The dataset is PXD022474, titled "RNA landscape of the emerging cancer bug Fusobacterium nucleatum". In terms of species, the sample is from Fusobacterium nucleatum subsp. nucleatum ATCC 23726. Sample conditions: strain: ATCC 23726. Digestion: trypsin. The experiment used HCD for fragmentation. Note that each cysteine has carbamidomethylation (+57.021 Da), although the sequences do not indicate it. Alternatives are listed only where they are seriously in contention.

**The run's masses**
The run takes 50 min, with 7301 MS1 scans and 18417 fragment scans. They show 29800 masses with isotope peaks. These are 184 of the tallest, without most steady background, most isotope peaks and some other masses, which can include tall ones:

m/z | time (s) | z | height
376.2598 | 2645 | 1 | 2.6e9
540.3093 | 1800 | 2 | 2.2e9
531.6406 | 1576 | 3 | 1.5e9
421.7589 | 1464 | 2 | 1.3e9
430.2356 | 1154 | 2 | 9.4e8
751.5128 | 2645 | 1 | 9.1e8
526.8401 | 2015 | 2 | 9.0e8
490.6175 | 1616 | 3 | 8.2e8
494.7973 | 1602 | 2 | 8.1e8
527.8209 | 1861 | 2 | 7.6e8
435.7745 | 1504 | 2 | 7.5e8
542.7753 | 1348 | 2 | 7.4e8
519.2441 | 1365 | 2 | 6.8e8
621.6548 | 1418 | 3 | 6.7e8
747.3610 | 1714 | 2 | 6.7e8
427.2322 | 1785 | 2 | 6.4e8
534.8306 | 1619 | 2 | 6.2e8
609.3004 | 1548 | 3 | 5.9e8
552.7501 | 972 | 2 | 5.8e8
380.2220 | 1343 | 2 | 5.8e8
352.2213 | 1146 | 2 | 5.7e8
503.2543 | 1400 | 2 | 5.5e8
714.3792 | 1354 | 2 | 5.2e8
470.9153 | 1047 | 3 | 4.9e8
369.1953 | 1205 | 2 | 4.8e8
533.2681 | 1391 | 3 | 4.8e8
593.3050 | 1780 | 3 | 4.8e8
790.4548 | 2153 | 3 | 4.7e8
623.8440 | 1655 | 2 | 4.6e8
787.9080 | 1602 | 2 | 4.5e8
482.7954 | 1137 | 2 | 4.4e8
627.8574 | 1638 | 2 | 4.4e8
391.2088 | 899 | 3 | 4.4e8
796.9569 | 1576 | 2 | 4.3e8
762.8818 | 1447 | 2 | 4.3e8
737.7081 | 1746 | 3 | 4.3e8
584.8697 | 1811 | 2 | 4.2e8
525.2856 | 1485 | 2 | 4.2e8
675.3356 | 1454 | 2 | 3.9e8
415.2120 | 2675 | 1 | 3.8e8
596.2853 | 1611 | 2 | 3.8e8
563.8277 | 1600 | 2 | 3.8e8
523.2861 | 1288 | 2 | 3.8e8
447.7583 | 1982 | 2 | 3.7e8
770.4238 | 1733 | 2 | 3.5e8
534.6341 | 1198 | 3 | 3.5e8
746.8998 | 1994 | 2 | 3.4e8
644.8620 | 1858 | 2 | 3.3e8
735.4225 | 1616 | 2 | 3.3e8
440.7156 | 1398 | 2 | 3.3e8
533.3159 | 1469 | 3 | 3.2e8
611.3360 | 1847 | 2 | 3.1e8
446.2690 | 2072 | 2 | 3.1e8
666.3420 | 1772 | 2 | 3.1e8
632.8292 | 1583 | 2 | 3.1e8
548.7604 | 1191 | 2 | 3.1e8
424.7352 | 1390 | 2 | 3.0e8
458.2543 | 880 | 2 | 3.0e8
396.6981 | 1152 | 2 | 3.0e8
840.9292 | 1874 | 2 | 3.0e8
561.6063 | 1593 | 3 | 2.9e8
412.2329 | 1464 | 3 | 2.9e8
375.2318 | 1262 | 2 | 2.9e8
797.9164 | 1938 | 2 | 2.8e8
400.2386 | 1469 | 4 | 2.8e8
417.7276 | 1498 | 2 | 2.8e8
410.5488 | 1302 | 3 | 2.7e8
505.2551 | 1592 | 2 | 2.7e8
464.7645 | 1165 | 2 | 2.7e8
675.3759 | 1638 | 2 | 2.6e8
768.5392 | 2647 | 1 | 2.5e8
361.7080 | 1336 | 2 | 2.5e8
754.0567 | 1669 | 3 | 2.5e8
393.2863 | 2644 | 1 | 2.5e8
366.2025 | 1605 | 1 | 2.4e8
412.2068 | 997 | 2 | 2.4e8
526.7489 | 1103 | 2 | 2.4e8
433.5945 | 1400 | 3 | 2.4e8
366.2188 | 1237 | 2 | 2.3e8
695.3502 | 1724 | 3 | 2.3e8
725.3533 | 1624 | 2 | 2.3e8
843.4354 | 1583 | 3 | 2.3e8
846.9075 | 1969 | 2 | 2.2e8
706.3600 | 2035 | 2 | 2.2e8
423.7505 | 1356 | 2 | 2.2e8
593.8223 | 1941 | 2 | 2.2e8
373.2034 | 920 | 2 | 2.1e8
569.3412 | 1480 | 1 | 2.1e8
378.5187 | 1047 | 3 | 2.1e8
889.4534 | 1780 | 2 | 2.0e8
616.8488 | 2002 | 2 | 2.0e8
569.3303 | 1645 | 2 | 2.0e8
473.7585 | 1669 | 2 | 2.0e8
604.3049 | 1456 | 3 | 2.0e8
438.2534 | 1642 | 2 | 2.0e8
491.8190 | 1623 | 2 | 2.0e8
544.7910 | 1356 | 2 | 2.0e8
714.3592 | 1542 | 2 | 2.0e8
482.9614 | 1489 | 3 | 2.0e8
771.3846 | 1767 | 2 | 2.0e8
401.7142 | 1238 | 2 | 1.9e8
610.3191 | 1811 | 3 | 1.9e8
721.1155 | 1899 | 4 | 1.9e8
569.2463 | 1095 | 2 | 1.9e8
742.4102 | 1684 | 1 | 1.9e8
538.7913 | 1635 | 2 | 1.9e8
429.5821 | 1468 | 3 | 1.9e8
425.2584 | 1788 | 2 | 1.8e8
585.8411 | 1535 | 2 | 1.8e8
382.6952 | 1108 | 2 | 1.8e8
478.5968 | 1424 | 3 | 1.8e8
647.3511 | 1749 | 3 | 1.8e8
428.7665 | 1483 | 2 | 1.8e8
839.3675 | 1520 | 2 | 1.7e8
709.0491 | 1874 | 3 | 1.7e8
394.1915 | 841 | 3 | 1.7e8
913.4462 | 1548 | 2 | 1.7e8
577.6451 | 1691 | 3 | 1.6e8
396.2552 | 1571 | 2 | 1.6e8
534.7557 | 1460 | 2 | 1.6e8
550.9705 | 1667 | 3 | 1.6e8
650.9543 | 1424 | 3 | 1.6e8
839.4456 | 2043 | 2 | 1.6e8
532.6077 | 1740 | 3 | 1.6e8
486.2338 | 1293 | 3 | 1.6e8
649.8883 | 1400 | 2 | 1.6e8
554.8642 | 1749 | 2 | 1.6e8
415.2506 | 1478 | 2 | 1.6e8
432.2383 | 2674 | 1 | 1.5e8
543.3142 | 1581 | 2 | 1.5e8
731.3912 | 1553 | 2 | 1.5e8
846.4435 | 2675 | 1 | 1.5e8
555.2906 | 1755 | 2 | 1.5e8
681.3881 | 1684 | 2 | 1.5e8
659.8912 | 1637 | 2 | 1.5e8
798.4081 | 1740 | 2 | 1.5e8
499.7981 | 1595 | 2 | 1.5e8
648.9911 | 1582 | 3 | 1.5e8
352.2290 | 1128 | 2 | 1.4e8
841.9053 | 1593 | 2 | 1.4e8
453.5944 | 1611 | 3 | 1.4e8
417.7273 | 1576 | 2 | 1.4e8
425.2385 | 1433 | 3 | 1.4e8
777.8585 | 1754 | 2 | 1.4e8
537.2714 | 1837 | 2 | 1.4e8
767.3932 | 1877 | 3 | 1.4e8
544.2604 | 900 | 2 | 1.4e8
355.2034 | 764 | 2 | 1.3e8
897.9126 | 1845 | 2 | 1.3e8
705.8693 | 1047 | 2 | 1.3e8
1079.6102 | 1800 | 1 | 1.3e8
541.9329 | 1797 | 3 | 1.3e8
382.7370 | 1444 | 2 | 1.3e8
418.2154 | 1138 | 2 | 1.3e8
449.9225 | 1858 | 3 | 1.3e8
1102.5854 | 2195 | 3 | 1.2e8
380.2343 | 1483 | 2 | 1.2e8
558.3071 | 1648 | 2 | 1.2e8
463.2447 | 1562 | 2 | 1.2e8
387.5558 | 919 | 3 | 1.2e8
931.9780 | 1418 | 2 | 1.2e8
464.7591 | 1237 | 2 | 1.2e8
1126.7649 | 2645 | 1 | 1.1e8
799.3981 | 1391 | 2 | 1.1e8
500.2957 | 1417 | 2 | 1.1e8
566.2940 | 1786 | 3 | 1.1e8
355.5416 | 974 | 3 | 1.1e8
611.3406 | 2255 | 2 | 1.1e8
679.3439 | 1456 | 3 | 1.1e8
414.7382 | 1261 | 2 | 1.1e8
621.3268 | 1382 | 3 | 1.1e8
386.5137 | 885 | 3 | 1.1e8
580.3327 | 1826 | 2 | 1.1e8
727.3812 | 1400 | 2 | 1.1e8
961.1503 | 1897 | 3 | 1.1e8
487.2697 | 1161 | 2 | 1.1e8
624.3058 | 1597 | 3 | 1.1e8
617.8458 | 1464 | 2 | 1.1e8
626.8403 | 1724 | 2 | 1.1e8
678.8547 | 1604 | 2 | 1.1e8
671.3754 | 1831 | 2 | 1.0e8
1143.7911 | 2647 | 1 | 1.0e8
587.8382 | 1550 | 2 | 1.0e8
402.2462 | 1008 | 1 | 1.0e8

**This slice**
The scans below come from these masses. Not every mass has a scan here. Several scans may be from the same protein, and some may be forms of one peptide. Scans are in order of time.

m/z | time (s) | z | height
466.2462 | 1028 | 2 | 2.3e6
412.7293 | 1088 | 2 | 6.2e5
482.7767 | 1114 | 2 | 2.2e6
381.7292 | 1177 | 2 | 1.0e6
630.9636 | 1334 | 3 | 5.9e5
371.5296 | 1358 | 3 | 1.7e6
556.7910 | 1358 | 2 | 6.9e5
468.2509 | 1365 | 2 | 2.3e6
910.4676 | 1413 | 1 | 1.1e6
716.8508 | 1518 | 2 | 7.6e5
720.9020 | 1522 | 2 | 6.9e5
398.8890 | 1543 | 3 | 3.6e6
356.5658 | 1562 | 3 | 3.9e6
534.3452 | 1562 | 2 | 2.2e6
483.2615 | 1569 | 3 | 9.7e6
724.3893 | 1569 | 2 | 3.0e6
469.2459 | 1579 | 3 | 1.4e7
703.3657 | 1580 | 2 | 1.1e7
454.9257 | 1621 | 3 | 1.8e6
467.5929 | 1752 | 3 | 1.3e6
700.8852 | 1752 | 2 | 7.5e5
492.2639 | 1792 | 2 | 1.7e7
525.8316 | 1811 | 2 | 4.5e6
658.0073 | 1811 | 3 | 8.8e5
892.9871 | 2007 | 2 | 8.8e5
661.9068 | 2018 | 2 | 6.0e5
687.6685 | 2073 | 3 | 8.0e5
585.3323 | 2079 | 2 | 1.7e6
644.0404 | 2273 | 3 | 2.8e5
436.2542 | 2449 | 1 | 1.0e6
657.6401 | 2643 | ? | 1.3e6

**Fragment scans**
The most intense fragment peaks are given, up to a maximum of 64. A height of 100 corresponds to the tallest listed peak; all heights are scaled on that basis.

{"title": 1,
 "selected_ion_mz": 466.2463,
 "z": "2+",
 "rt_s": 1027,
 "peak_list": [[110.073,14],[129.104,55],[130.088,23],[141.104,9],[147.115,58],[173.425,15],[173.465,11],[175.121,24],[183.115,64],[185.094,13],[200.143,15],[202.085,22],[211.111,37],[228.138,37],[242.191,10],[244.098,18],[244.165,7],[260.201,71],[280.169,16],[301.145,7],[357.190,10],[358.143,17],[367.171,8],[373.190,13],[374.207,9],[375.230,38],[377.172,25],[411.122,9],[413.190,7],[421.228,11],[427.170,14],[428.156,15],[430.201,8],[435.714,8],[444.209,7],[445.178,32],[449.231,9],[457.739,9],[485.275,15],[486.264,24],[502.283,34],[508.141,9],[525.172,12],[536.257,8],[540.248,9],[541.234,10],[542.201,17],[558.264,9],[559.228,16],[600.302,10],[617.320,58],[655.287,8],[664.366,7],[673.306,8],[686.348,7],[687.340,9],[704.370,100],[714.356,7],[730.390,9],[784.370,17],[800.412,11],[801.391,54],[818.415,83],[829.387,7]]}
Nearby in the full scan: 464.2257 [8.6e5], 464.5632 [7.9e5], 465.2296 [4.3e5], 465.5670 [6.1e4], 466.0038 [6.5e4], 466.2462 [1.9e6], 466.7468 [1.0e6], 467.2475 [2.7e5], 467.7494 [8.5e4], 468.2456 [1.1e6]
Candidate: LNSNQDLK (prob. 99%)
Peaks accounted for:
m/z 129.104: y1-H2O
m/z 130.088: y1-NH3
m/z 147.115: y1
m/z 200.143: a2
m/z 202.085: NS internal
m/z 211.111: b2-NH3
m/z 228.138: b2
m/z 242.191: y2-H2O
m/z 244.098: QD internal
m/z 260.201: y2
m/z 358.143: NQD internal
m/z 375.230: y3
m/z 445.178: SNQD internal
m/z 457.739: precursor-NH3(2+)
m/z 485.275: y4-H2O
m/z 486.264: y4-NH3
m/z 540.248: b5-NH3
m/z 600.302: y5-NH3
m/z 655.287: b6-NH3
m/z 686.348: y6-H2O
m/z 687.340: y6-NH3
m/z 704.370: y6
m/z 800.412: y7-H2O
m/z 801.391: y7-NH3
m/z 818.415: y7

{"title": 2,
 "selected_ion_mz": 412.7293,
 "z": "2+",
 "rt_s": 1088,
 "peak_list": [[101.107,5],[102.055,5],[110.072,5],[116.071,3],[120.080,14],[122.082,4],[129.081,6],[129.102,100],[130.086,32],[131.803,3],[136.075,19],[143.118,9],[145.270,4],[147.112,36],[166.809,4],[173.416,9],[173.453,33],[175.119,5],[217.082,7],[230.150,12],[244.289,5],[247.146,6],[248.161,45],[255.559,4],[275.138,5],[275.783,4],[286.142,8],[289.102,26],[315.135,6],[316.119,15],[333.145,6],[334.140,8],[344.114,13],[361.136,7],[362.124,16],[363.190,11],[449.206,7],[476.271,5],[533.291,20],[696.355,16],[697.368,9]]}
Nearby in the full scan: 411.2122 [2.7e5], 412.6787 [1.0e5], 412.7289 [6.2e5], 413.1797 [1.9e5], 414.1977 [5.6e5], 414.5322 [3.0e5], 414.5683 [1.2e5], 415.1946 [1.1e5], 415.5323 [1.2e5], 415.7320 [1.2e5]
Candidate: KYGLDTK (prob. 99%)
Peaks accounted for:
m/z 101.107: a1
m/z 129.102: y1-H2O
m/z 130.086: y1-NH3
m/z 136.075: imm. Y
m/z 147.112: y1
m/z 230.150: y2-H2O
m/z 248.161: y2
m/z 275.138: b2-NH3
m/z 286.142: GLD internal
m/z 363.190: y3
m/z 476.271: y4
m/z 533.291: y5
m/z 696.355: y6

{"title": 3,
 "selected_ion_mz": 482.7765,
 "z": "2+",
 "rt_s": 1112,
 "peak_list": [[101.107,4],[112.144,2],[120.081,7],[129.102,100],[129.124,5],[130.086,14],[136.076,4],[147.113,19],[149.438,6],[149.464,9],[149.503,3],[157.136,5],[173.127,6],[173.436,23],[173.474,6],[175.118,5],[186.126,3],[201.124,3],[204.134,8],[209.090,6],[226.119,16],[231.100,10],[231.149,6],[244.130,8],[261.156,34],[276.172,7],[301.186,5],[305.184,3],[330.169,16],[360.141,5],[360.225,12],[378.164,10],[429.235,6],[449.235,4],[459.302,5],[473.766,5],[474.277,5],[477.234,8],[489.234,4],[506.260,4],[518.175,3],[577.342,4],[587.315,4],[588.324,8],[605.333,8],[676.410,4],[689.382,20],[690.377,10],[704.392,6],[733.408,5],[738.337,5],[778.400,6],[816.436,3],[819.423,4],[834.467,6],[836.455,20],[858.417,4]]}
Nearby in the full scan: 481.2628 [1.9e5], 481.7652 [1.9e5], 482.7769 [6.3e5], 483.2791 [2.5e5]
Candidate: KFTEVVNK (prob. 99%)
Peaks accounted for:
m/z 101.107: a1
m/z 120.081: imm. F
m/z 129.102: y1-H2O
m/z 130.086: y1-NH3
m/z 147.113: y1
m/z 244.130: y2-NH3
m/z 261.156: y2
m/z 276.172: b2
m/z 360.225: y3
m/z 378.164: FTE internal
m/z 429.235: TEVV internal
m/z 473.766: precursor-H2O(2+)
m/z 477.234: FTEV internal
m/z 489.234: b4-NH3
m/z 506.260: b4
m/z 587.315: b5-H2O
m/z 588.324: y5
m/z 605.333: b5
m/z 689.382: y6
m/z 704.392: b6
m/z 819.423: y7-NH3
m/z 836.455: y7

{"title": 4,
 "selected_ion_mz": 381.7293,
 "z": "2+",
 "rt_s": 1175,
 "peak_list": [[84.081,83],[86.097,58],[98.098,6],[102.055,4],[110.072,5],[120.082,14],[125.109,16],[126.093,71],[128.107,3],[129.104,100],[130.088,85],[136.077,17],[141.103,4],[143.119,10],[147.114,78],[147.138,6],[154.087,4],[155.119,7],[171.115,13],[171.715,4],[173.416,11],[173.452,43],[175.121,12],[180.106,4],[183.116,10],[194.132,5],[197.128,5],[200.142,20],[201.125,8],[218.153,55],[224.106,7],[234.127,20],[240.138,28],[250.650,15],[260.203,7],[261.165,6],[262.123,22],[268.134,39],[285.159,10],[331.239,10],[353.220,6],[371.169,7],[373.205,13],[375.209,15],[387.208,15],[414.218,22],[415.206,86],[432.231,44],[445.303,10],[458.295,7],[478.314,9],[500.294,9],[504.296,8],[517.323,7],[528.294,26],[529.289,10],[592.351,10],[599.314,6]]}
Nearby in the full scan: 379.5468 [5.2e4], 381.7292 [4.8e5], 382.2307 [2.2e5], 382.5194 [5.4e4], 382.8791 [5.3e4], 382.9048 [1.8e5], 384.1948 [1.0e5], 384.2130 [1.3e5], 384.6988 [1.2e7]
Candidate: AVFNLAK (prob. 25%)
Peaks accounted for:
m/z 84.081: imm. K-NH3
m/z 86.097: imm. L/I
m/z 120.082: imm. F
m/z 129.104: y1-H2O
m/z 130.088: y1-NH3
m/z 143.119: a2
m/z 147.114: y1
m/z 171.115: b2
m/z 200.142: y2-H2O
m/z 201.125: y2-NH3
m/z 218.153: y2
m/z 234.127: FN-CO internal
m/z 262.123: FN internal
m/z 331.239: y3
m/z 375.209: FNL internal
m/z 414.218: b4-H2O
m/z 415.206: b4-NH3
m/z 432.231: b4
m/z 528.294: b5-NH3
m/z 592.351: y5

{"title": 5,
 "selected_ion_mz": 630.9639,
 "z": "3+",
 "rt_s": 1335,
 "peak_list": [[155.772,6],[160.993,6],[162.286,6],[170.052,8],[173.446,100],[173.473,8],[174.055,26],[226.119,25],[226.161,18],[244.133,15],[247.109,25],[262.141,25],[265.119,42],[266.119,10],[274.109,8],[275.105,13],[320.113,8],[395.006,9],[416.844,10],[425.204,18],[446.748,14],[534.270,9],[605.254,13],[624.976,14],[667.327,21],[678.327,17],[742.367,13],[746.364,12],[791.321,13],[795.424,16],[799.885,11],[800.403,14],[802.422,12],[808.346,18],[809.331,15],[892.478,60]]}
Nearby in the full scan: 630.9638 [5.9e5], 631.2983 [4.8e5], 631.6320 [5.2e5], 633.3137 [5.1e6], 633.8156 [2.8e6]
Candidate: not identified

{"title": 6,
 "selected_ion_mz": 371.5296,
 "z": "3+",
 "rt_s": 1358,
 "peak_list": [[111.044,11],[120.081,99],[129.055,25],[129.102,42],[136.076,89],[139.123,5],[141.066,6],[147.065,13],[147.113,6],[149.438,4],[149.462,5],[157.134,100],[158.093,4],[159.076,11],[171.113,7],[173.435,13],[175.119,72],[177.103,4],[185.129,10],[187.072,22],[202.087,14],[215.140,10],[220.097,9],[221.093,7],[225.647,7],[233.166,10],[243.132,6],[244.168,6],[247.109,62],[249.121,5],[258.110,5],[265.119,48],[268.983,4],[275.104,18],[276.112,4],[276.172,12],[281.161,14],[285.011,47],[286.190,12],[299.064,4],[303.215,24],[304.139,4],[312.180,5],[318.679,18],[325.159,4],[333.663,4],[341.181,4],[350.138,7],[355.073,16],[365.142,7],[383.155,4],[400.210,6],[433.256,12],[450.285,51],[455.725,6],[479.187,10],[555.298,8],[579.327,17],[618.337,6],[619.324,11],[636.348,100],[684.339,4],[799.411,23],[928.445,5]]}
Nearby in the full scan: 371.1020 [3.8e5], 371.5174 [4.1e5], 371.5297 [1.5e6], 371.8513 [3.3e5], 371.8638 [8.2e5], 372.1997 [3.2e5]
Candidate: AIEYGEFKR (prob. 99%)
Peaks accounted for:
m/z 120.081: imm. F
m/z 136.076: imm. Y
m/z 157.134: a2
m/z 158.093: y1-NH3
m/z 159.076: GE-CO internal
m/z 175.119: y1
m/z 185.129: b2
m/z 187.072: GE internal
m/z 221.093: YG internal
m/z 225.647: y3(2+)
m/z 276.172: FK internal
m/z 281.161: y4-H2O(2+)
m/z 286.190: y2-NH3
m/z 303.215: y2
m/z 318.679: y5(2+)
m/z 350.138: EYG internal
m/z 400.210: y6(2+)
m/z 433.256: y3-NH3
m/z 450.285: y3
m/z 455.725: y7-H2O(2+)
m/z 579.327: y4
m/z 618.337: y5-H2O
m/z 619.324: y5-NH3
m/z 636.348: y5
m/z 799.411: y6

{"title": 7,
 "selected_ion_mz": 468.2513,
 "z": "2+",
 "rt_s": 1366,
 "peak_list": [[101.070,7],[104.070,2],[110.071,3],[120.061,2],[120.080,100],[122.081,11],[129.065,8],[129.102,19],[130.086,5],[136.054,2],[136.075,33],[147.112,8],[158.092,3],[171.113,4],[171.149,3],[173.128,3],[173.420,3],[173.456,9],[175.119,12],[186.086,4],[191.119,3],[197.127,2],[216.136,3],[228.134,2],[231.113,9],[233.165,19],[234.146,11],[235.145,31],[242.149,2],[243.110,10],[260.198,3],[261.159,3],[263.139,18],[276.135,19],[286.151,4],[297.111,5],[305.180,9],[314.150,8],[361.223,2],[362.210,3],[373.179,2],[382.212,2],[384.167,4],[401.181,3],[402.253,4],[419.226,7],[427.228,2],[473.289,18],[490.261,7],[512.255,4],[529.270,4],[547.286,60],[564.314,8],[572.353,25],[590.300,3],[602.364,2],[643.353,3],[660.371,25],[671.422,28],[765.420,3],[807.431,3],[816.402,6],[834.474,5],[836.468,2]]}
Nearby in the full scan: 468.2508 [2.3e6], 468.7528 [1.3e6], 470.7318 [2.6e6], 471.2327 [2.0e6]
Candidate: GAFLGANASK (prob. 99%)
Peaks accounted for:
m/z 101.070: a2
m/z 120.080: imm. F
m/z 129.065: b2
m/z 129.102: y1-H2O
m/z 130.086: y1-NH3
m/z 147.112: y1
m/z 158.092: AN-CO internal
m/z 171.113: LG internal
m/z 186.086: AN internal
m/z 216.136: y2-H2O
m/z 233.165: FL-CO internal
m/z 234.146: y2
m/z 242.149: LGA internal
m/z 243.110: GAN internal
m/z 261.159: FL internal
m/z 276.135: b3
m/z 305.180: y3
m/z 419.226: y4
m/z 490.261: y5
m/z 529.270: y6-H2O
m/z 547.286: y6
m/z 643.353: y7-NH3
m/z 660.371: y7
m/z 807.431: y8

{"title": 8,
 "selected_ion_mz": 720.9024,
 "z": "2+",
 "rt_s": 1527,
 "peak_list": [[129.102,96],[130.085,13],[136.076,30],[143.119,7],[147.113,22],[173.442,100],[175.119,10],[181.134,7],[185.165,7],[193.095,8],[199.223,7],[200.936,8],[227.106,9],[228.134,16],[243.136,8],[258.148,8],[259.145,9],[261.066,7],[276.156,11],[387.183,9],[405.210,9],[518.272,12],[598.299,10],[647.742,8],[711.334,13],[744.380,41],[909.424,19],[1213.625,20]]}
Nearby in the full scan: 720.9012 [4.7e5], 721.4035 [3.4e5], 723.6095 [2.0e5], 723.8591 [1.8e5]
Candidate: KVLENLPEIEEK (prob. 90%)
Peaks accounted for:
m/z 129.102: y1-H2O
m/z 130.085: y1-NH3
m/z 147.113: y1
m/z 258.148: y2-H2O
m/z 276.156: y2
m/z 387.183: y3-H2O
m/z 744.380: y6
m/z 1213.625: y10

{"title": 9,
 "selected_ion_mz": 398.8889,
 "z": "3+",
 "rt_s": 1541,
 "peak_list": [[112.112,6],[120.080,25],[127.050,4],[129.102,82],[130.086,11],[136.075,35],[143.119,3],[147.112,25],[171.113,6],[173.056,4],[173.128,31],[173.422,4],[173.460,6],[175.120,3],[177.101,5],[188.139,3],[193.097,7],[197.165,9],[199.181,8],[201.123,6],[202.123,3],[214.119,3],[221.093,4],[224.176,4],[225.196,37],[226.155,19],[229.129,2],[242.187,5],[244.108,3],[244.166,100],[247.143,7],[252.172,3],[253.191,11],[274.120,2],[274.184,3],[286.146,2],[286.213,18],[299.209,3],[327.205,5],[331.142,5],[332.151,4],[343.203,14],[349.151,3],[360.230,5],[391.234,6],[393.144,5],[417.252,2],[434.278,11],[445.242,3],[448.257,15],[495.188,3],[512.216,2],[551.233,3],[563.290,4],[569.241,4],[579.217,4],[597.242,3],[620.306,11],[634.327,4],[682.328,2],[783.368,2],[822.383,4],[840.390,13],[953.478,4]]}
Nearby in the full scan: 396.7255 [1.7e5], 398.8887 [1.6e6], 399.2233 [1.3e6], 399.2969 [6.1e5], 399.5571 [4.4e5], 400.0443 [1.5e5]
Candidate: IKIGYGDGFPK (prob. 99%)
Peaks accounted for:
m/z 120.080: imm. F
m/z 129.102: y1-H2O
m/z 130.086: y1-NH3
m/z 136.075: imm. Y
m/z 143.119: IG-CO internal
m/z 147.112: y1
m/z 171.113: IG internal
m/z 173.056: GD internal
m/z 193.097: GY-CO internal
m/z 221.093: GY internal
m/z 224.176: b2-H2O
m/z 226.155: y2-H2O
m/z 242.187: b2
m/z 244.166: y2
m/z 299.209: KIG internal
m/z 391.234: y3
m/z 393.144: GYGD internal
m/z 448.257: y4
m/z 620.306: y6
m/z 783.368: y7
m/z 822.383: y8-H2O
m/z 840.390: y8
m/z 953.478: y9

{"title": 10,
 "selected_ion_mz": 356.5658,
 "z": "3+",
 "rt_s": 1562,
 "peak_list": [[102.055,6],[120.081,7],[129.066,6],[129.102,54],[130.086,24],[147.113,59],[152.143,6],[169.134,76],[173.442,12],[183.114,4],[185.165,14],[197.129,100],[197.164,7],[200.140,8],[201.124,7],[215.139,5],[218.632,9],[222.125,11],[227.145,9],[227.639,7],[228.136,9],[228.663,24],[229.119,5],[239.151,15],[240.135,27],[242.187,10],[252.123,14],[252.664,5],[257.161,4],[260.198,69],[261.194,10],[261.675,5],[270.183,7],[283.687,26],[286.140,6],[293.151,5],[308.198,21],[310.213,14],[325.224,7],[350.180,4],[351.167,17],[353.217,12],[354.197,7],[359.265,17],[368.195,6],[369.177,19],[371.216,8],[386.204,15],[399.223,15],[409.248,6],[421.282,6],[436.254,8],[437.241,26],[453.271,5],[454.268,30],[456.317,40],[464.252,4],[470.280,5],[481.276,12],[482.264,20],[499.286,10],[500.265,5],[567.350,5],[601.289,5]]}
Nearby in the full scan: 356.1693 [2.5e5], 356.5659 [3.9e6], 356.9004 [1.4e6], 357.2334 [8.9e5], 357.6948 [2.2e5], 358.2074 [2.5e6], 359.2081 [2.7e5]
Candidate: QKELLPVIK (prob. 99%)
Peaks accounted for:
m/z 102.055: imm. E
m/z 120.081: b2-H2O(2+)
m/z 129.102: y1-H2O
m/z 130.086: y1-NH3
m/z 147.113: y1
m/z 228.663: y4(2+)
m/z 239.151: b2-H2O
m/z 240.135: b2-NH3
m/z 242.187: y2-H2O
m/z 257.161: b2
m/z 260.198: y2
m/z 310.213: LPV internal
m/z 359.265: y3
m/z 368.195: b3-H2O
m/z 369.177: b3-NH3
m/z 386.204: b3
m/z 453.271: ELLP internal
m/z 456.317: y4
m/z 481.276: b4-H2O
m/z 482.264: b4-NH3
m/z 499.286: b4

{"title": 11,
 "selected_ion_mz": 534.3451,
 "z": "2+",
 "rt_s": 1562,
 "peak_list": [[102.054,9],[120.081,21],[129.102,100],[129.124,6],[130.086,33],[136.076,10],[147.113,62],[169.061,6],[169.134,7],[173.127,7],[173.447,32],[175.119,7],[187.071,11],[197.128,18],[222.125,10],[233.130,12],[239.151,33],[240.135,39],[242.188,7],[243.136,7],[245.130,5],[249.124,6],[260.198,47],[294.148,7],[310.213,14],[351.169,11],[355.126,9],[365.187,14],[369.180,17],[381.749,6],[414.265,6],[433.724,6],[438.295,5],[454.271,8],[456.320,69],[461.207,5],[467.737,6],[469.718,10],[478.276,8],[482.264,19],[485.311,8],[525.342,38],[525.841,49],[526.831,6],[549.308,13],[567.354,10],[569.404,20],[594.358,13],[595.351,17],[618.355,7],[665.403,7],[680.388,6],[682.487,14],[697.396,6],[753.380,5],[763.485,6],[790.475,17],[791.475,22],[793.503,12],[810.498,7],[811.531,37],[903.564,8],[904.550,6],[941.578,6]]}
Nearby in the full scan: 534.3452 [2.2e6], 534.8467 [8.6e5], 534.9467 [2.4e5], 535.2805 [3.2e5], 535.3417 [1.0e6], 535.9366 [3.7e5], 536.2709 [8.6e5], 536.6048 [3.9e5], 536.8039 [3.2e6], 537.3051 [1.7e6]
Same neutral mass as scan 10, at another charge and at about the same time. Recurring here: scan 10's y1, y2 and y4.
Candidate: QKELLPVIK (prob. 99%)
Peaks accounted for:
m/z 102.054: imm. E
m/z 129.102: y1-H2O
m/z 130.086: y1-NH3
m/z 147.113: y1
m/z 169.134: PV-CO internal
m/z 197.128: PV internal
m/z 239.151: b2-H2O
m/z 240.135: b2-NH3
m/z 242.188: y2-H2O
m/z 243.136: EL internal
m/z 260.198: y2
m/z 310.213: LPV internal
m/z 369.180: b3-NH3
m/z 456.320: y4
m/z 482.264: b4-NH3
m/z 525.342: precursor-H2O(2+)
m/z 525.841: precursor-H2O(2+)+i
m/z 569.404: y5
m/z 594.358: b5-H2O
m/z 595.351: b5-NH3
m/z 682.487: y6
m/z 791.475: b7-NH3
m/z 811.531: y7
m/z 903.564: b8-H2O
m/z 904.550: b8-NH3

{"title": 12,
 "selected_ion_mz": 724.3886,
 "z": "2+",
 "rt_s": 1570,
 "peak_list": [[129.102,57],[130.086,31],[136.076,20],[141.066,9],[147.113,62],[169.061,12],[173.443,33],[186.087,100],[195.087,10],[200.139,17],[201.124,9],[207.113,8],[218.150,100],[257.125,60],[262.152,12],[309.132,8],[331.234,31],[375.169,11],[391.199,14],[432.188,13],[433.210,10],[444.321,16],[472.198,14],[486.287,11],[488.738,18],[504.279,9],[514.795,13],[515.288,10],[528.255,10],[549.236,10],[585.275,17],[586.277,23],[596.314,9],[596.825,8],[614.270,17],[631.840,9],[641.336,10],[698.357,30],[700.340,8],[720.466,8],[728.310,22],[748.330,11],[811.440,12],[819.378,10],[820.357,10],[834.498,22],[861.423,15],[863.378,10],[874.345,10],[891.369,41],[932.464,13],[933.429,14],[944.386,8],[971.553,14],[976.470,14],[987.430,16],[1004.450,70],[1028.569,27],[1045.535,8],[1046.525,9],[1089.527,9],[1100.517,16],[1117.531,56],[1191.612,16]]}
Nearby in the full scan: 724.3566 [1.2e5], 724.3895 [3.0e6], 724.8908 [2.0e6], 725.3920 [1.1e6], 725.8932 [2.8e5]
Candidate: ANAYGHNYLLIAK (prob. 99%)
Peaks accounted for:
m/z 129.102: y1-H2O
m/z 130.086: y1-NH3
m/z 136.076: imm. Y
m/z 147.113: y1
m/z 169.061: b2-NH3
m/z 186.087: b2
m/z 195.087: GH internal
m/z 200.139: y2-H2O
m/z 201.124: y2-NH3
m/z 218.150: y2
m/z 257.125: b3
m/z 309.132: GHN internal
m/z 331.234: y3
m/z 391.199: NYL internal
m/z 444.321: y4
m/z 486.287: y8(2+)
m/z 504.279: NYLL internal
m/z 514.795: y9(2+)
m/z 528.255: HNYL internal
m/z 586.277: a6
m/z 614.270: b6
m/z 631.840: y11(2+)
m/z 720.466: y6
m/z 728.310: b7
m/z 834.498: y7
m/z 863.378: a8
m/z 874.345: b8-NH3
m/z 891.369: b8
m/z 971.553: y8
m/z 987.430: b9-NH3
m/z 1004.450: b9
m/z 1028.569: y9
m/z 1100.517: b10-NH3
m/z 1117.531: b10

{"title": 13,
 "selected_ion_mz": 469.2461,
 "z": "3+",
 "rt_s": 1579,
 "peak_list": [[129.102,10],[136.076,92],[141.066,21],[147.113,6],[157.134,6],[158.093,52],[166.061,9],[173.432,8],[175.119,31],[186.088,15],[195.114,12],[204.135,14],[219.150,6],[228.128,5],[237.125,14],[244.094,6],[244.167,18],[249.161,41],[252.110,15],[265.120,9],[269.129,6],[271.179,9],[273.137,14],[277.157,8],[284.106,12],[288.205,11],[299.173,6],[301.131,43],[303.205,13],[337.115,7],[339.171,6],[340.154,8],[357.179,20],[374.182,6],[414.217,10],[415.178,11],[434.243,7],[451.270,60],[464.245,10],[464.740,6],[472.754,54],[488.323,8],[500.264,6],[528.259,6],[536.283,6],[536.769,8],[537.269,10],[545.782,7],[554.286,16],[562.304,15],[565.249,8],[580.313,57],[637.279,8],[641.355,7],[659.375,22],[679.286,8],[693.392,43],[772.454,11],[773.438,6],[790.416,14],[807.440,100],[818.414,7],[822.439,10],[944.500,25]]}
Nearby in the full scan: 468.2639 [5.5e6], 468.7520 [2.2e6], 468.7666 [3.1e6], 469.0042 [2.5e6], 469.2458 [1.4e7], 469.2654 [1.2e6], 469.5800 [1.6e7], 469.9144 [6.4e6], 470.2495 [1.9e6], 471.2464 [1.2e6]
Candidate: NALYHNIEYLR (prob. 99%)
Peaks accounted for:
m/z 136.076: imm. Y
m/z 158.093: a2
m/z 175.119: y1
m/z 186.088: b2
m/z 249.161: LY-CO internal
m/z 252.110: HN internal
m/z 271.179: a3
m/z 273.137: YH-CO internal
m/z 277.157: LY internal
m/z 288.205: y2
m/z 299.173: b3
m/z 301.131: YH internal
m/z 339.171: NIE-H2O internal
m/z 357.179: NIE internal
m/z 414.217: LYH internal
m/z 415.178: YHN internal
m/z 434.243: y3-NH3
m/z 451.270: y3
m/z 464.245: y7-NH3(2+)
m/z 472.754: y7(2+)
m/z 528.259: LYHN internal
m/z 554.286: y8(2+)
m/z 562.304: y4-H2O
m/z 580.313: y4
m/z 693.392: y5
m/z 790.416: y6-NH3
m/z 807.440: y6
m/z 944.500: y7

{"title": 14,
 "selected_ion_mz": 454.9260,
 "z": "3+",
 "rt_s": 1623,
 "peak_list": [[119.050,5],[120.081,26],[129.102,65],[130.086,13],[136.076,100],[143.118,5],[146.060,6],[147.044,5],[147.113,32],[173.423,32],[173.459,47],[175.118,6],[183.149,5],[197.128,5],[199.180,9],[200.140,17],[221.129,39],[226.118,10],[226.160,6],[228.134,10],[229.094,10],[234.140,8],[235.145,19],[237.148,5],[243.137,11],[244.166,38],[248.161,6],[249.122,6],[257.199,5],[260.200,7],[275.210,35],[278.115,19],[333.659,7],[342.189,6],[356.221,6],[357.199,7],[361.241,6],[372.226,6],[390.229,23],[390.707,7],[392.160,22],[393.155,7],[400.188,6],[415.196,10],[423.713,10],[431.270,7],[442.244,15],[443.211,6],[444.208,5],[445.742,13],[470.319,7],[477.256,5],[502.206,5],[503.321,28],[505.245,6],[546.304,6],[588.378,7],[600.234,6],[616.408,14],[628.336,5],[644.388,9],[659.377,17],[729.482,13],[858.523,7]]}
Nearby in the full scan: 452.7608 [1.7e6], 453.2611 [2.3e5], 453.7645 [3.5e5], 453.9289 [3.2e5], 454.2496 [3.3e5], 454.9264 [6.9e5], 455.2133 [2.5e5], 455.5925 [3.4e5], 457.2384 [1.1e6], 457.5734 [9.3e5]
Candidate: YNNIEIIIDKK (prob. 99%)
Peaks accounted for:
m/z 129.102: y1-H2O
m/z 130.086: y1-NH3
m/z 136.076: imm. Y
m/z 147.113: y1
m/z 257.199: y2-H2O
m/z 275.210: y2
m/z 278.115: b2
m/z 356.221: IEI internal
m/z 372.226: y3-H2O
m/z 390.229: y3
m/z 392.160: b3
m/z 503.321: y4
m/z 505.245: b4
m/z 616.408: y5
m/z 729.482: y6
m/z 858.523: y7

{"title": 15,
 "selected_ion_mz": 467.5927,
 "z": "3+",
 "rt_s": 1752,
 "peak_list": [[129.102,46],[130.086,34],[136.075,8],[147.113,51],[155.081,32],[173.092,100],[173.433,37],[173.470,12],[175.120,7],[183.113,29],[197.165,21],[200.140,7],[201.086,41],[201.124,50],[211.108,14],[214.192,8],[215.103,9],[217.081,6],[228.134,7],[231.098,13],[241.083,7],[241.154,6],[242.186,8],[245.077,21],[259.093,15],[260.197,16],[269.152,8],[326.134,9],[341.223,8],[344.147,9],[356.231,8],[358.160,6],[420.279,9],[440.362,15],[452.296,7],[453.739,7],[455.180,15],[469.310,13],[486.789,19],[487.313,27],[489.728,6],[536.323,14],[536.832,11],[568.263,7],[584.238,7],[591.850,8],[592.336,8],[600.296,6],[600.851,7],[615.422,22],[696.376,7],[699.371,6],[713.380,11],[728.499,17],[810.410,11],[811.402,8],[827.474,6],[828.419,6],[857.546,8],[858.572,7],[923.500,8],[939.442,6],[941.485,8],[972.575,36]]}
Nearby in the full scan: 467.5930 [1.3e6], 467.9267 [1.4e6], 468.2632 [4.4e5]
Candidate: AEEVDELKNLIK (prob. 99%)
Peaks accounted for:
m/z 129.102: y1-H2O
m/z 130.086: y1-NH3
m/z 147.113: y1
m/z 173.092: a2
m/z 201.086: b2
m/z 242.186: y2-H2O
m/z 260.197: y2
m/z 326.134: EVD-H2O internal
m/z 344.147: EVD internal
m/z 356.231: LKN internal
m/z 358.160: EEV internal
m/z 469.310: y4-H2O
m/z 486.789: y8(2+)
m/z 536.323: y9(2+)
m/z 591.850: y10-H2O(2+)
m/z 592.336: y10-NH3(2+)
m/z 600.851: y10(2+)
m/z 615.422: y5
m/z 728.499: y6
m/z 857.546: y7
m/z 972.575: y8

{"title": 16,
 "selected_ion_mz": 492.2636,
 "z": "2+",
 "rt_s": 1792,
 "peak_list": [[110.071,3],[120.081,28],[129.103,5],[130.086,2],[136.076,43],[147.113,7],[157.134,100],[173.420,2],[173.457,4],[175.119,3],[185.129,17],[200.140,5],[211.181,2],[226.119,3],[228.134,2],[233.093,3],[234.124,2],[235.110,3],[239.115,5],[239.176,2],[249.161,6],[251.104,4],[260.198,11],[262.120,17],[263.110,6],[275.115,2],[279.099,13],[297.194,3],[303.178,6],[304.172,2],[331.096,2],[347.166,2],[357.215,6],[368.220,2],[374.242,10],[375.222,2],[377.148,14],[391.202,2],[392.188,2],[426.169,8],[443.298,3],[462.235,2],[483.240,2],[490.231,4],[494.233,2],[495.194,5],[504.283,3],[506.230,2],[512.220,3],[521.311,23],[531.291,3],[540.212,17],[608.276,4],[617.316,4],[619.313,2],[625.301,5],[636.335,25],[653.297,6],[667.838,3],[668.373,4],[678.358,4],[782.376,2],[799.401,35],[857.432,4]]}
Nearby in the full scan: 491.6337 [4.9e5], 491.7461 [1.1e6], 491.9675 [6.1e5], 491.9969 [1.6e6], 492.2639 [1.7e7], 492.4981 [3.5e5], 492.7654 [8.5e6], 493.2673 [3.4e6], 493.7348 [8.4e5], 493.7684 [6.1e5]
Candidate: ALYDFNIK (prob. 85%); else ALYDFNLK (prob. 15%)
Fragments explained for the first candidate:
m/z 120.081: imm. F
m/z 129.103: y1-H2O
m/z 130.086: y1-NH3
m/z 136.076: imm. Y
m/z 147.113: y1
m/z 157.134: a2
m/z 185.129: b2
m/z 200.140: NI-CO internal
m/z 228.134: NI internal
m/z 234.124: FN-CO internal
m/z 251.104: YD-CO internal
m/z 260.198: y2
m/z 262.120: FN internal
m/z 279.099: YD internal
m/z 357.215: y3-NH3
m/z 374.242: y3
m/z 377.148: DFN internal
m/z 391.202: y6-H2O(2+)
m/z 426.169: YDF internal
m/z 490.231: DFNI internal
m/z 504.283: y4-NH3
m/z 521.311: y4
m/z 540.212: YDFN internal
m/z 619.313: y5-NH3
m/z 636.335: y5
m/z 782.376: y6-NH3
m/z 799.401: y6

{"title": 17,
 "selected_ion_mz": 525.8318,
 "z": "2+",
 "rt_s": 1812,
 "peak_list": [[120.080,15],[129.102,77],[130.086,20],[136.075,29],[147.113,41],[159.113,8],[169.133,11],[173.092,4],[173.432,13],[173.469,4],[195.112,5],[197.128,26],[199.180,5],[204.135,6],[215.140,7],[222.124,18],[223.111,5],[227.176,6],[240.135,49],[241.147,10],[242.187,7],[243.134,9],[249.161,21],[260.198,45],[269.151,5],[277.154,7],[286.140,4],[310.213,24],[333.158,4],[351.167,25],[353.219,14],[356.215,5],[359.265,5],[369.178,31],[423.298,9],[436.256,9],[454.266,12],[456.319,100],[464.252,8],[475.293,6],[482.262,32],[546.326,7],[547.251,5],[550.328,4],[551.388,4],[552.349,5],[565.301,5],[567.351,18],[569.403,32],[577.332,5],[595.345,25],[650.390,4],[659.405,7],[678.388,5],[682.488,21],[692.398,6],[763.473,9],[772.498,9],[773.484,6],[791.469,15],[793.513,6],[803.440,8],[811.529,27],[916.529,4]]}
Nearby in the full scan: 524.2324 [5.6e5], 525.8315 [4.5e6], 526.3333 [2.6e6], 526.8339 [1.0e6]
Relative to scan 10, the neutral mass is about 17.03 Da lighter. Recurring here: scan 10's y1, y2, y3 and y4. Shifted by that mass: that scan's b2 to 240.135, b3 to 369.178, b4 to 482.262.
Candidate: (pyro)-QKELLPVIK (prob. 99%)
Peaks accounted for:
m/z 129.102: y1-H2O
m/z 130.086: y1-NH3
m/z 147.113: y1
m/z 169.133: PV-CO internal
m/z 197.128: PV internal
m/z 199.180: LL-CO internal
m/z 215.140: EL-CO internal
m/z 222.124: b2-H2O
m/z 223.111: b2-NH3
m/z 227.176: LL internal
m/z 240.135: b2
m/z 242.187: y2-H2O
m/z 243.134: EL internal
m/z 260.198: y2
m/z 310.213: LPV internal
m/z 351.167: b3-H2O
m/z 359.265: y3
m/z 369.178: b3
m/z 423.298: LLPV internal
m/z 454.266: a4
m/z 456.319: y4
m/z 464.252: b4-H2O
m/z 482.262: b4
m/z 567.351: a5
m/z 569.403: y5
m/z 577.332: b5-H2O
m/z 595.345: b5
m/z 682.488: y6
m/z 692.398: b6
m/z 763.473: a7
m/z 791.469: b7
m/z 793.513: y7-H2O
m/z 811.529: y7

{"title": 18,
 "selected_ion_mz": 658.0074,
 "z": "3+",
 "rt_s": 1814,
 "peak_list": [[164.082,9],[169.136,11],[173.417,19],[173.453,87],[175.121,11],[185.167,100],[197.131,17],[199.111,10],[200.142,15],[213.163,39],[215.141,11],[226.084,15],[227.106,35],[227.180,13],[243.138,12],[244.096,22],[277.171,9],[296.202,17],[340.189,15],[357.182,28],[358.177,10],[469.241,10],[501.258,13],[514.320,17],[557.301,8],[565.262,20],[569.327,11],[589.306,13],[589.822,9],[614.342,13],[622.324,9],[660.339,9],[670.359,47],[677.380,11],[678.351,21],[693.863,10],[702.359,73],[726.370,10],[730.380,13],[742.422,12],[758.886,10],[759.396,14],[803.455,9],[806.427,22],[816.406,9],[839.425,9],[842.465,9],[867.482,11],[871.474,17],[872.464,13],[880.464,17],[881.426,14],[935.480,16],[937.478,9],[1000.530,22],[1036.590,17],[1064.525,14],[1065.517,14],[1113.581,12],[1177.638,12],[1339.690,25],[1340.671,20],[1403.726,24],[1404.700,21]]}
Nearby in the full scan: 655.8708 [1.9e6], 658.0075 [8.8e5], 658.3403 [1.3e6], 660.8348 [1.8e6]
Candidate: VLENLPEIEEKIENM(ox)R (prob. 90%)
Peaks accounted for:
m/z 175.121: y1
m/z 185.167: a2
m/z 213.163: b2
m/z 340.189: LPE internal
m/z 357.182: LEN internal
m/z 569.327: b5
m/z 589.306: y9(2+)
m/z 670.359: y11-CH4SO(2+)
m/z 702.359: y11(2+)
m/z 726.370: PEIEEK internal
m/z 758.886: y12(2+)
m/z 806.427: y6
m/z 871.474: y7-CH4SO
m/z 935.480: y7
m/z 1064.525: y8
m/z 1403.726: y11

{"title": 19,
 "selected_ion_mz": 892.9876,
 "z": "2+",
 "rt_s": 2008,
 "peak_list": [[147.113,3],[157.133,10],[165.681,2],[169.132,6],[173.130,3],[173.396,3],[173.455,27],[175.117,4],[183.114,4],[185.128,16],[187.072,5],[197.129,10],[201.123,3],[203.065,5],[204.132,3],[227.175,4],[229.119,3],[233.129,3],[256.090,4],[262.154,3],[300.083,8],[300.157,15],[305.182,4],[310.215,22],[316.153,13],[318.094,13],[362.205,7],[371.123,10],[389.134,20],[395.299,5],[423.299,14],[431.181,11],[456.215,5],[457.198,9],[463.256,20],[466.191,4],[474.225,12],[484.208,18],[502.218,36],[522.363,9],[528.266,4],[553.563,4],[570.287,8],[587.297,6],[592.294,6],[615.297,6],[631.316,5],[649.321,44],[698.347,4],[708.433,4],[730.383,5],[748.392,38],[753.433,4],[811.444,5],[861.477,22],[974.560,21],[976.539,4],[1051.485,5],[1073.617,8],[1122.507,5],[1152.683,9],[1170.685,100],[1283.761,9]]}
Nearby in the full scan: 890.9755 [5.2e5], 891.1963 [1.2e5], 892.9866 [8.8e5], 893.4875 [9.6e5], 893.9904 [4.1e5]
Candidate: IADSDLPVLIVGETGTGK (prob. 99%)
Peaks accounted for:
m/z 147.113: y1
m/z 157.133: a2
m/z 169.132: PV-CO internal
m/z 185.128: b2
m/z 187.072: AD internal
m/z 197.129: PV internal
m/z 201.123: DL-CO internal
m/z 203.065: DS internal
m/z 204.132: y2
m/z 227.175: LI internal
m/z 229.119: DL internal
m/z 300.083: DSD-H2O internal
m/z 300.157: b3
m/z 305.182: y3
m/z 310.215: LPV internal
m/z 316.153: SDL internal
m/z 318.094: DSD internal
m/z 362.205: y4
m/z 389.134: ADSD internal
m/z 423.299: LPVL internal
m/z 431.181: DSDL internal
m/z 463.256: y5
m/z 484.208: b5-H2O
m/z 502.218: b5
m/z 522.363: PVLIV internal
m/z 592.294: y6
m/z 615.297: b6
m/z 631.316: y7-H2O
m/z 649.321: y7
m/z 730.383: y8-H2O
m/z 748.392: y8
m/z 861.477: y9
m/z 974.560: y10
m/z 1073.617: y11
m/z 1152.683: y12-H2O
m/z 1170.685: y12
m/z 1283.761: y13

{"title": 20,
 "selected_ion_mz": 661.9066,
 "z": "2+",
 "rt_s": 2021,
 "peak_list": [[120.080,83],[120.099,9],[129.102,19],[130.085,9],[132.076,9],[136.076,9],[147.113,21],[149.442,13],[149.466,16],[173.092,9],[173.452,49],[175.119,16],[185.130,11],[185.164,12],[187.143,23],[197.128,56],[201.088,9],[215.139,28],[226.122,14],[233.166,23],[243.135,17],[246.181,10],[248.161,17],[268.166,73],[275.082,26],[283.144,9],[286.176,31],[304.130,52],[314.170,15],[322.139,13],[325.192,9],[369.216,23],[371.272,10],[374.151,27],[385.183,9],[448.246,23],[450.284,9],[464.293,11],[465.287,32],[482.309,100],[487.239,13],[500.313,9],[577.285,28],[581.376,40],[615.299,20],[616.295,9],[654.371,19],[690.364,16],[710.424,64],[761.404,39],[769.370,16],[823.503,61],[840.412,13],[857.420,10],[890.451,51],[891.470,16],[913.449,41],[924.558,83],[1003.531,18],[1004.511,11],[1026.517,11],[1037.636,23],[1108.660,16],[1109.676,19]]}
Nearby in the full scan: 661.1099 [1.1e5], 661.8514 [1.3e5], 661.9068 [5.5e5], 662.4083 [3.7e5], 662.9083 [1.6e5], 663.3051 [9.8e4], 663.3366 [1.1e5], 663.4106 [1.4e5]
Candidate: LTALTIEVPPLR (prob. 99%)
Peaks accounted for:
m/z 173.092: TA internal
m/z 175.119: y1
m/z 185.130: AL internal
m/z 187.143: a2
m/z 197.128: b2-H2O
m/z 215.139: b2
m/z 243.135: IE internal
m/z 268.166: b3-H2O
m/z 286.176: b3
m/z 465.287: y4-NH3
m/z 482.309: y4
m/z 500.313: b5
m/z 581.376: y5
m/z 710.424: y6
m/z 823.503: y7
m/z 924.558: y8
m/z 1037.636: y9
m/z 1108.660: y10

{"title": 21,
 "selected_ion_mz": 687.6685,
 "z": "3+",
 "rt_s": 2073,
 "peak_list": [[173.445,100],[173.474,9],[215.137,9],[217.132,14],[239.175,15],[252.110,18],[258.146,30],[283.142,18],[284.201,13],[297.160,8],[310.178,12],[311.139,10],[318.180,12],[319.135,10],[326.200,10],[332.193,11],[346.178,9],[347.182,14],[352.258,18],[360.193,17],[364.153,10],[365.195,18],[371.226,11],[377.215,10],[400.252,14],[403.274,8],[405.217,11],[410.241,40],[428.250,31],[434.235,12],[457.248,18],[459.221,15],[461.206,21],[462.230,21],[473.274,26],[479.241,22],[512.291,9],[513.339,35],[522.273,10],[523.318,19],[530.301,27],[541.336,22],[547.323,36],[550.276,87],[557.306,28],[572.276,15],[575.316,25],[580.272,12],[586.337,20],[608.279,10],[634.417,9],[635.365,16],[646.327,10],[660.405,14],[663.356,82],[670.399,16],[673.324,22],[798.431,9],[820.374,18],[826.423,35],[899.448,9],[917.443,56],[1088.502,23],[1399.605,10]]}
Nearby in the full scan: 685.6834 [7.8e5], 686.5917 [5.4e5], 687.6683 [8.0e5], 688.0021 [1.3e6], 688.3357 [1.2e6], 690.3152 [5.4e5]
Candidate: HNINAIYFGNPFTDFYK (prob. 99%)
Peaks accounted for:
m/z 252.110: b2
m/z 310.178: y2
m/z 346.178: PFT internal
m/z 347.182: b3-H2O
m/z 364.153: FTD internal
m/z 365.195: b3
m/z 457.248: y3
m/z 459.221: y7(2+)
m/z 461.206: PFTD internal
m/z 479.241: b4
m/z 550.276: b5
m/z 572.276: y4
m/z 635.365: a6
m/z 646.327: b6-NH3
m/z 663.356: b6
m/z 673.324: y5
m/z 798.431: a7
m/z 820.374: y6
m/z 826.423: b7
m/z 917.443: y7
m/z 1088.502: y9

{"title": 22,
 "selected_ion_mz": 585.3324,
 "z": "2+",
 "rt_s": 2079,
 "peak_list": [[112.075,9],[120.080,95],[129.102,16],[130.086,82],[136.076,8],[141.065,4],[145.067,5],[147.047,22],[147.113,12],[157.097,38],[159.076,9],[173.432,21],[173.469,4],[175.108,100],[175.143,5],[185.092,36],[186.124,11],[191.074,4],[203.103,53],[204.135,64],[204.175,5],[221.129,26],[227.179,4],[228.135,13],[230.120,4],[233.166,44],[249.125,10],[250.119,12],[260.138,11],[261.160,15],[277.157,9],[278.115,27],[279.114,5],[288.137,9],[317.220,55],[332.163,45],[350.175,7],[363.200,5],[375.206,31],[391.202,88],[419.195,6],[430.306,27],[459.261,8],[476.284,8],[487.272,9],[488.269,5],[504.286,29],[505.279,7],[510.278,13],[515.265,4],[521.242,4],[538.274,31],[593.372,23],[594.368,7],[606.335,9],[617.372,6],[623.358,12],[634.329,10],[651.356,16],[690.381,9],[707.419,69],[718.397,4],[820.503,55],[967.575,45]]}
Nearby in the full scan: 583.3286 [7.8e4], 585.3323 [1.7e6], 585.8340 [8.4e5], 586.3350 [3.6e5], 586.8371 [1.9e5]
Candidate: TTFINYLIGK (prob. 99%)
Peaks accounted for:
m/z 120.080: imm. F
m/z 129.102: y1-H2O
m/z 130.086: y1-NH3
m/z 136.076: imm. Y
m/z 147.113: y1
m/z 175.108: a2
m/z 185.092: b2-H2O
m/z 186.124: y2-H2O
m/z 203.103: b2
m/z 204.135: y2
m/z 221.129: TF-CO internal
m/z 227.179: LI internal
m/z 228.135: IN internal
m/z 233.166: FI-CO internal
m/z 249.125: TF internal
m/z 250.119: NY-CO internal
m/z 261.160: FI internal
m/z 277.157: YL internal
m/z 278.115: NY internal
m/z 317.220: y3
m/z 332.163: b3-H2O
m/z 350.175: b3
m/z 375.206: FIN internal
m/z 391.202: INY internal
m/z 430.306: y4
m/z 504.286: INYL internal
m/z 538.274: FINY internal
m/z 593.372: y5
m/z 690.381: y6-NH3
m/z 707.419: y6
m/z 820.503: y7
m/z 967.575: y8

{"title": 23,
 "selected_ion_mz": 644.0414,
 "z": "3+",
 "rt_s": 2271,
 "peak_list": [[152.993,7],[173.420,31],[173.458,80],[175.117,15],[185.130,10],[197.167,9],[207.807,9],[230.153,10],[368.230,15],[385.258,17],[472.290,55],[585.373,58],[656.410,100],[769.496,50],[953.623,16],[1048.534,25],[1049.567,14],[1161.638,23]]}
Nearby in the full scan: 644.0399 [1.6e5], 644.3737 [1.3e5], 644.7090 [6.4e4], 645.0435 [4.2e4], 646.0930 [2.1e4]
Candidate: TKTGLSM(ox)LEALIALSPLR (prob. 99%)
Peaks accounted for:
m/z 175.117: y1
m/z 185.130: AL internal
m/z 230.153: b2
m/z 368.230: y3-NH3
m/z 385.258: y3
m/z 472.290: y4
m/z 585.373: y5
m/z 656.410: y6
m/z 769.496: y7
m/z 953.623: y9
m/z 1048.534: b10
m/z 1161.638: b11

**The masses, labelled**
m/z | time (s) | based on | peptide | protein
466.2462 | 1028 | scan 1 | LNSNQDLK | lpxB
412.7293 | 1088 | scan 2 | KYGLDTK | atoC
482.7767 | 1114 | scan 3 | KFTEVVNK | Putative alanine racemase (D5RE90)
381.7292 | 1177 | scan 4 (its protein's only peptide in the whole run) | AVFNLAK (only a guess) | rplJ, if the peptide is right (rests on one peptide)
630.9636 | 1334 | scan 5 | unknown | -
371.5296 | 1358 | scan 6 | AIEYGEFKR | atoC
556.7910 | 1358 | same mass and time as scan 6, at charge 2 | AIEYGEFKR | atoC
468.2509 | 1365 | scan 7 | GAFLGANASK | atoC
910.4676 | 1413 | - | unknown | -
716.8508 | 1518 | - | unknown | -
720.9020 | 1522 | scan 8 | KVLENLPEIEEK | lpxB
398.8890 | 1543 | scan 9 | IKIGYGDGFPK | Putative alanine racemase (D5RE90)
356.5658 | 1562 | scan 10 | QKELLPVIK | Putative alanine racemase (D5RE90)
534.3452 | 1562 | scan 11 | QKELLPVIK | Putative alanine racemase (D5RE90)
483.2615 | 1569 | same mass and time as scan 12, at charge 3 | ANAYGHNYLLIAK | Putative alanine racemase (D5RE90)
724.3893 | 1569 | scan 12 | ANAYGHNYLLIAK | Putative alanine racemase (D5RE90)
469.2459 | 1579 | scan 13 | NALYHNIEYLR | Putative alanine racemase (D5RE90)
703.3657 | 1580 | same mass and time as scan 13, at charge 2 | NALYHNIEYLR | Putative alanine racemase (D5RE90)
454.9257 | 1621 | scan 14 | YNNIEIIIDKK | lpxB
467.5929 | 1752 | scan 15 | AEEVDELKNLIK | Putative alanine racemase (D5RE90)
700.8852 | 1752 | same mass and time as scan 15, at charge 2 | AEEVDELKNLIK | Putative alanine racemase (D5RE90)
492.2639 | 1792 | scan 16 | ALYDFNIK | Putative alanine racemase (D5RE90)
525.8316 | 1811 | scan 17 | (pyro)-QKELLPVIK | Putative alanine racemase (D5RE90)
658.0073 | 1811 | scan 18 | VLENLPEIEEKIENM(ox)R | lpxB
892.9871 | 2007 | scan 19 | IADSDLPVLIVGETGTGK | atoC
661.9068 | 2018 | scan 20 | LTALTIEVPPLR | atoC
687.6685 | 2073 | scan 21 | HNINAIYFGNPFTDFYK | lpxB
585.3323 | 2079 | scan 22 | TTFINYLIGK | lpxB
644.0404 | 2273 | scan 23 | TKTGLSM(ox)LEALIALSPLR | Putative alanine racemase (D5RE90)
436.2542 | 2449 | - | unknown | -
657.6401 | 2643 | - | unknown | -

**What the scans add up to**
- Scans 1, 8, 14, 18, 21 and 22: 6 peptides of Lipid-A-disaccharide synthase (lpxB, D5RAK6). These scans cover residues 152-168, 211-218, 226-236, 271-280 and 319-335 of its 356 residues.
- Scans 2, 6, 7, 19 and 20: 5 peptides of Sigma-54 interaction domain protein (atoC, D5RBS7). These scans cover residues 159-176, 217-226, 257-265, 303-314 and 455-461 of its 461 residues.
- Scans 3, 9, 10, 11, 12, 13, 15, 16, 17 and 23: 8 peptides of Putative alanine racemase (HMPREF0397_1525, D5RE90). These scans cover residues 12-22, 26-55, 140-151, 178-185, 273-283 and 332-349 of its 359 residues.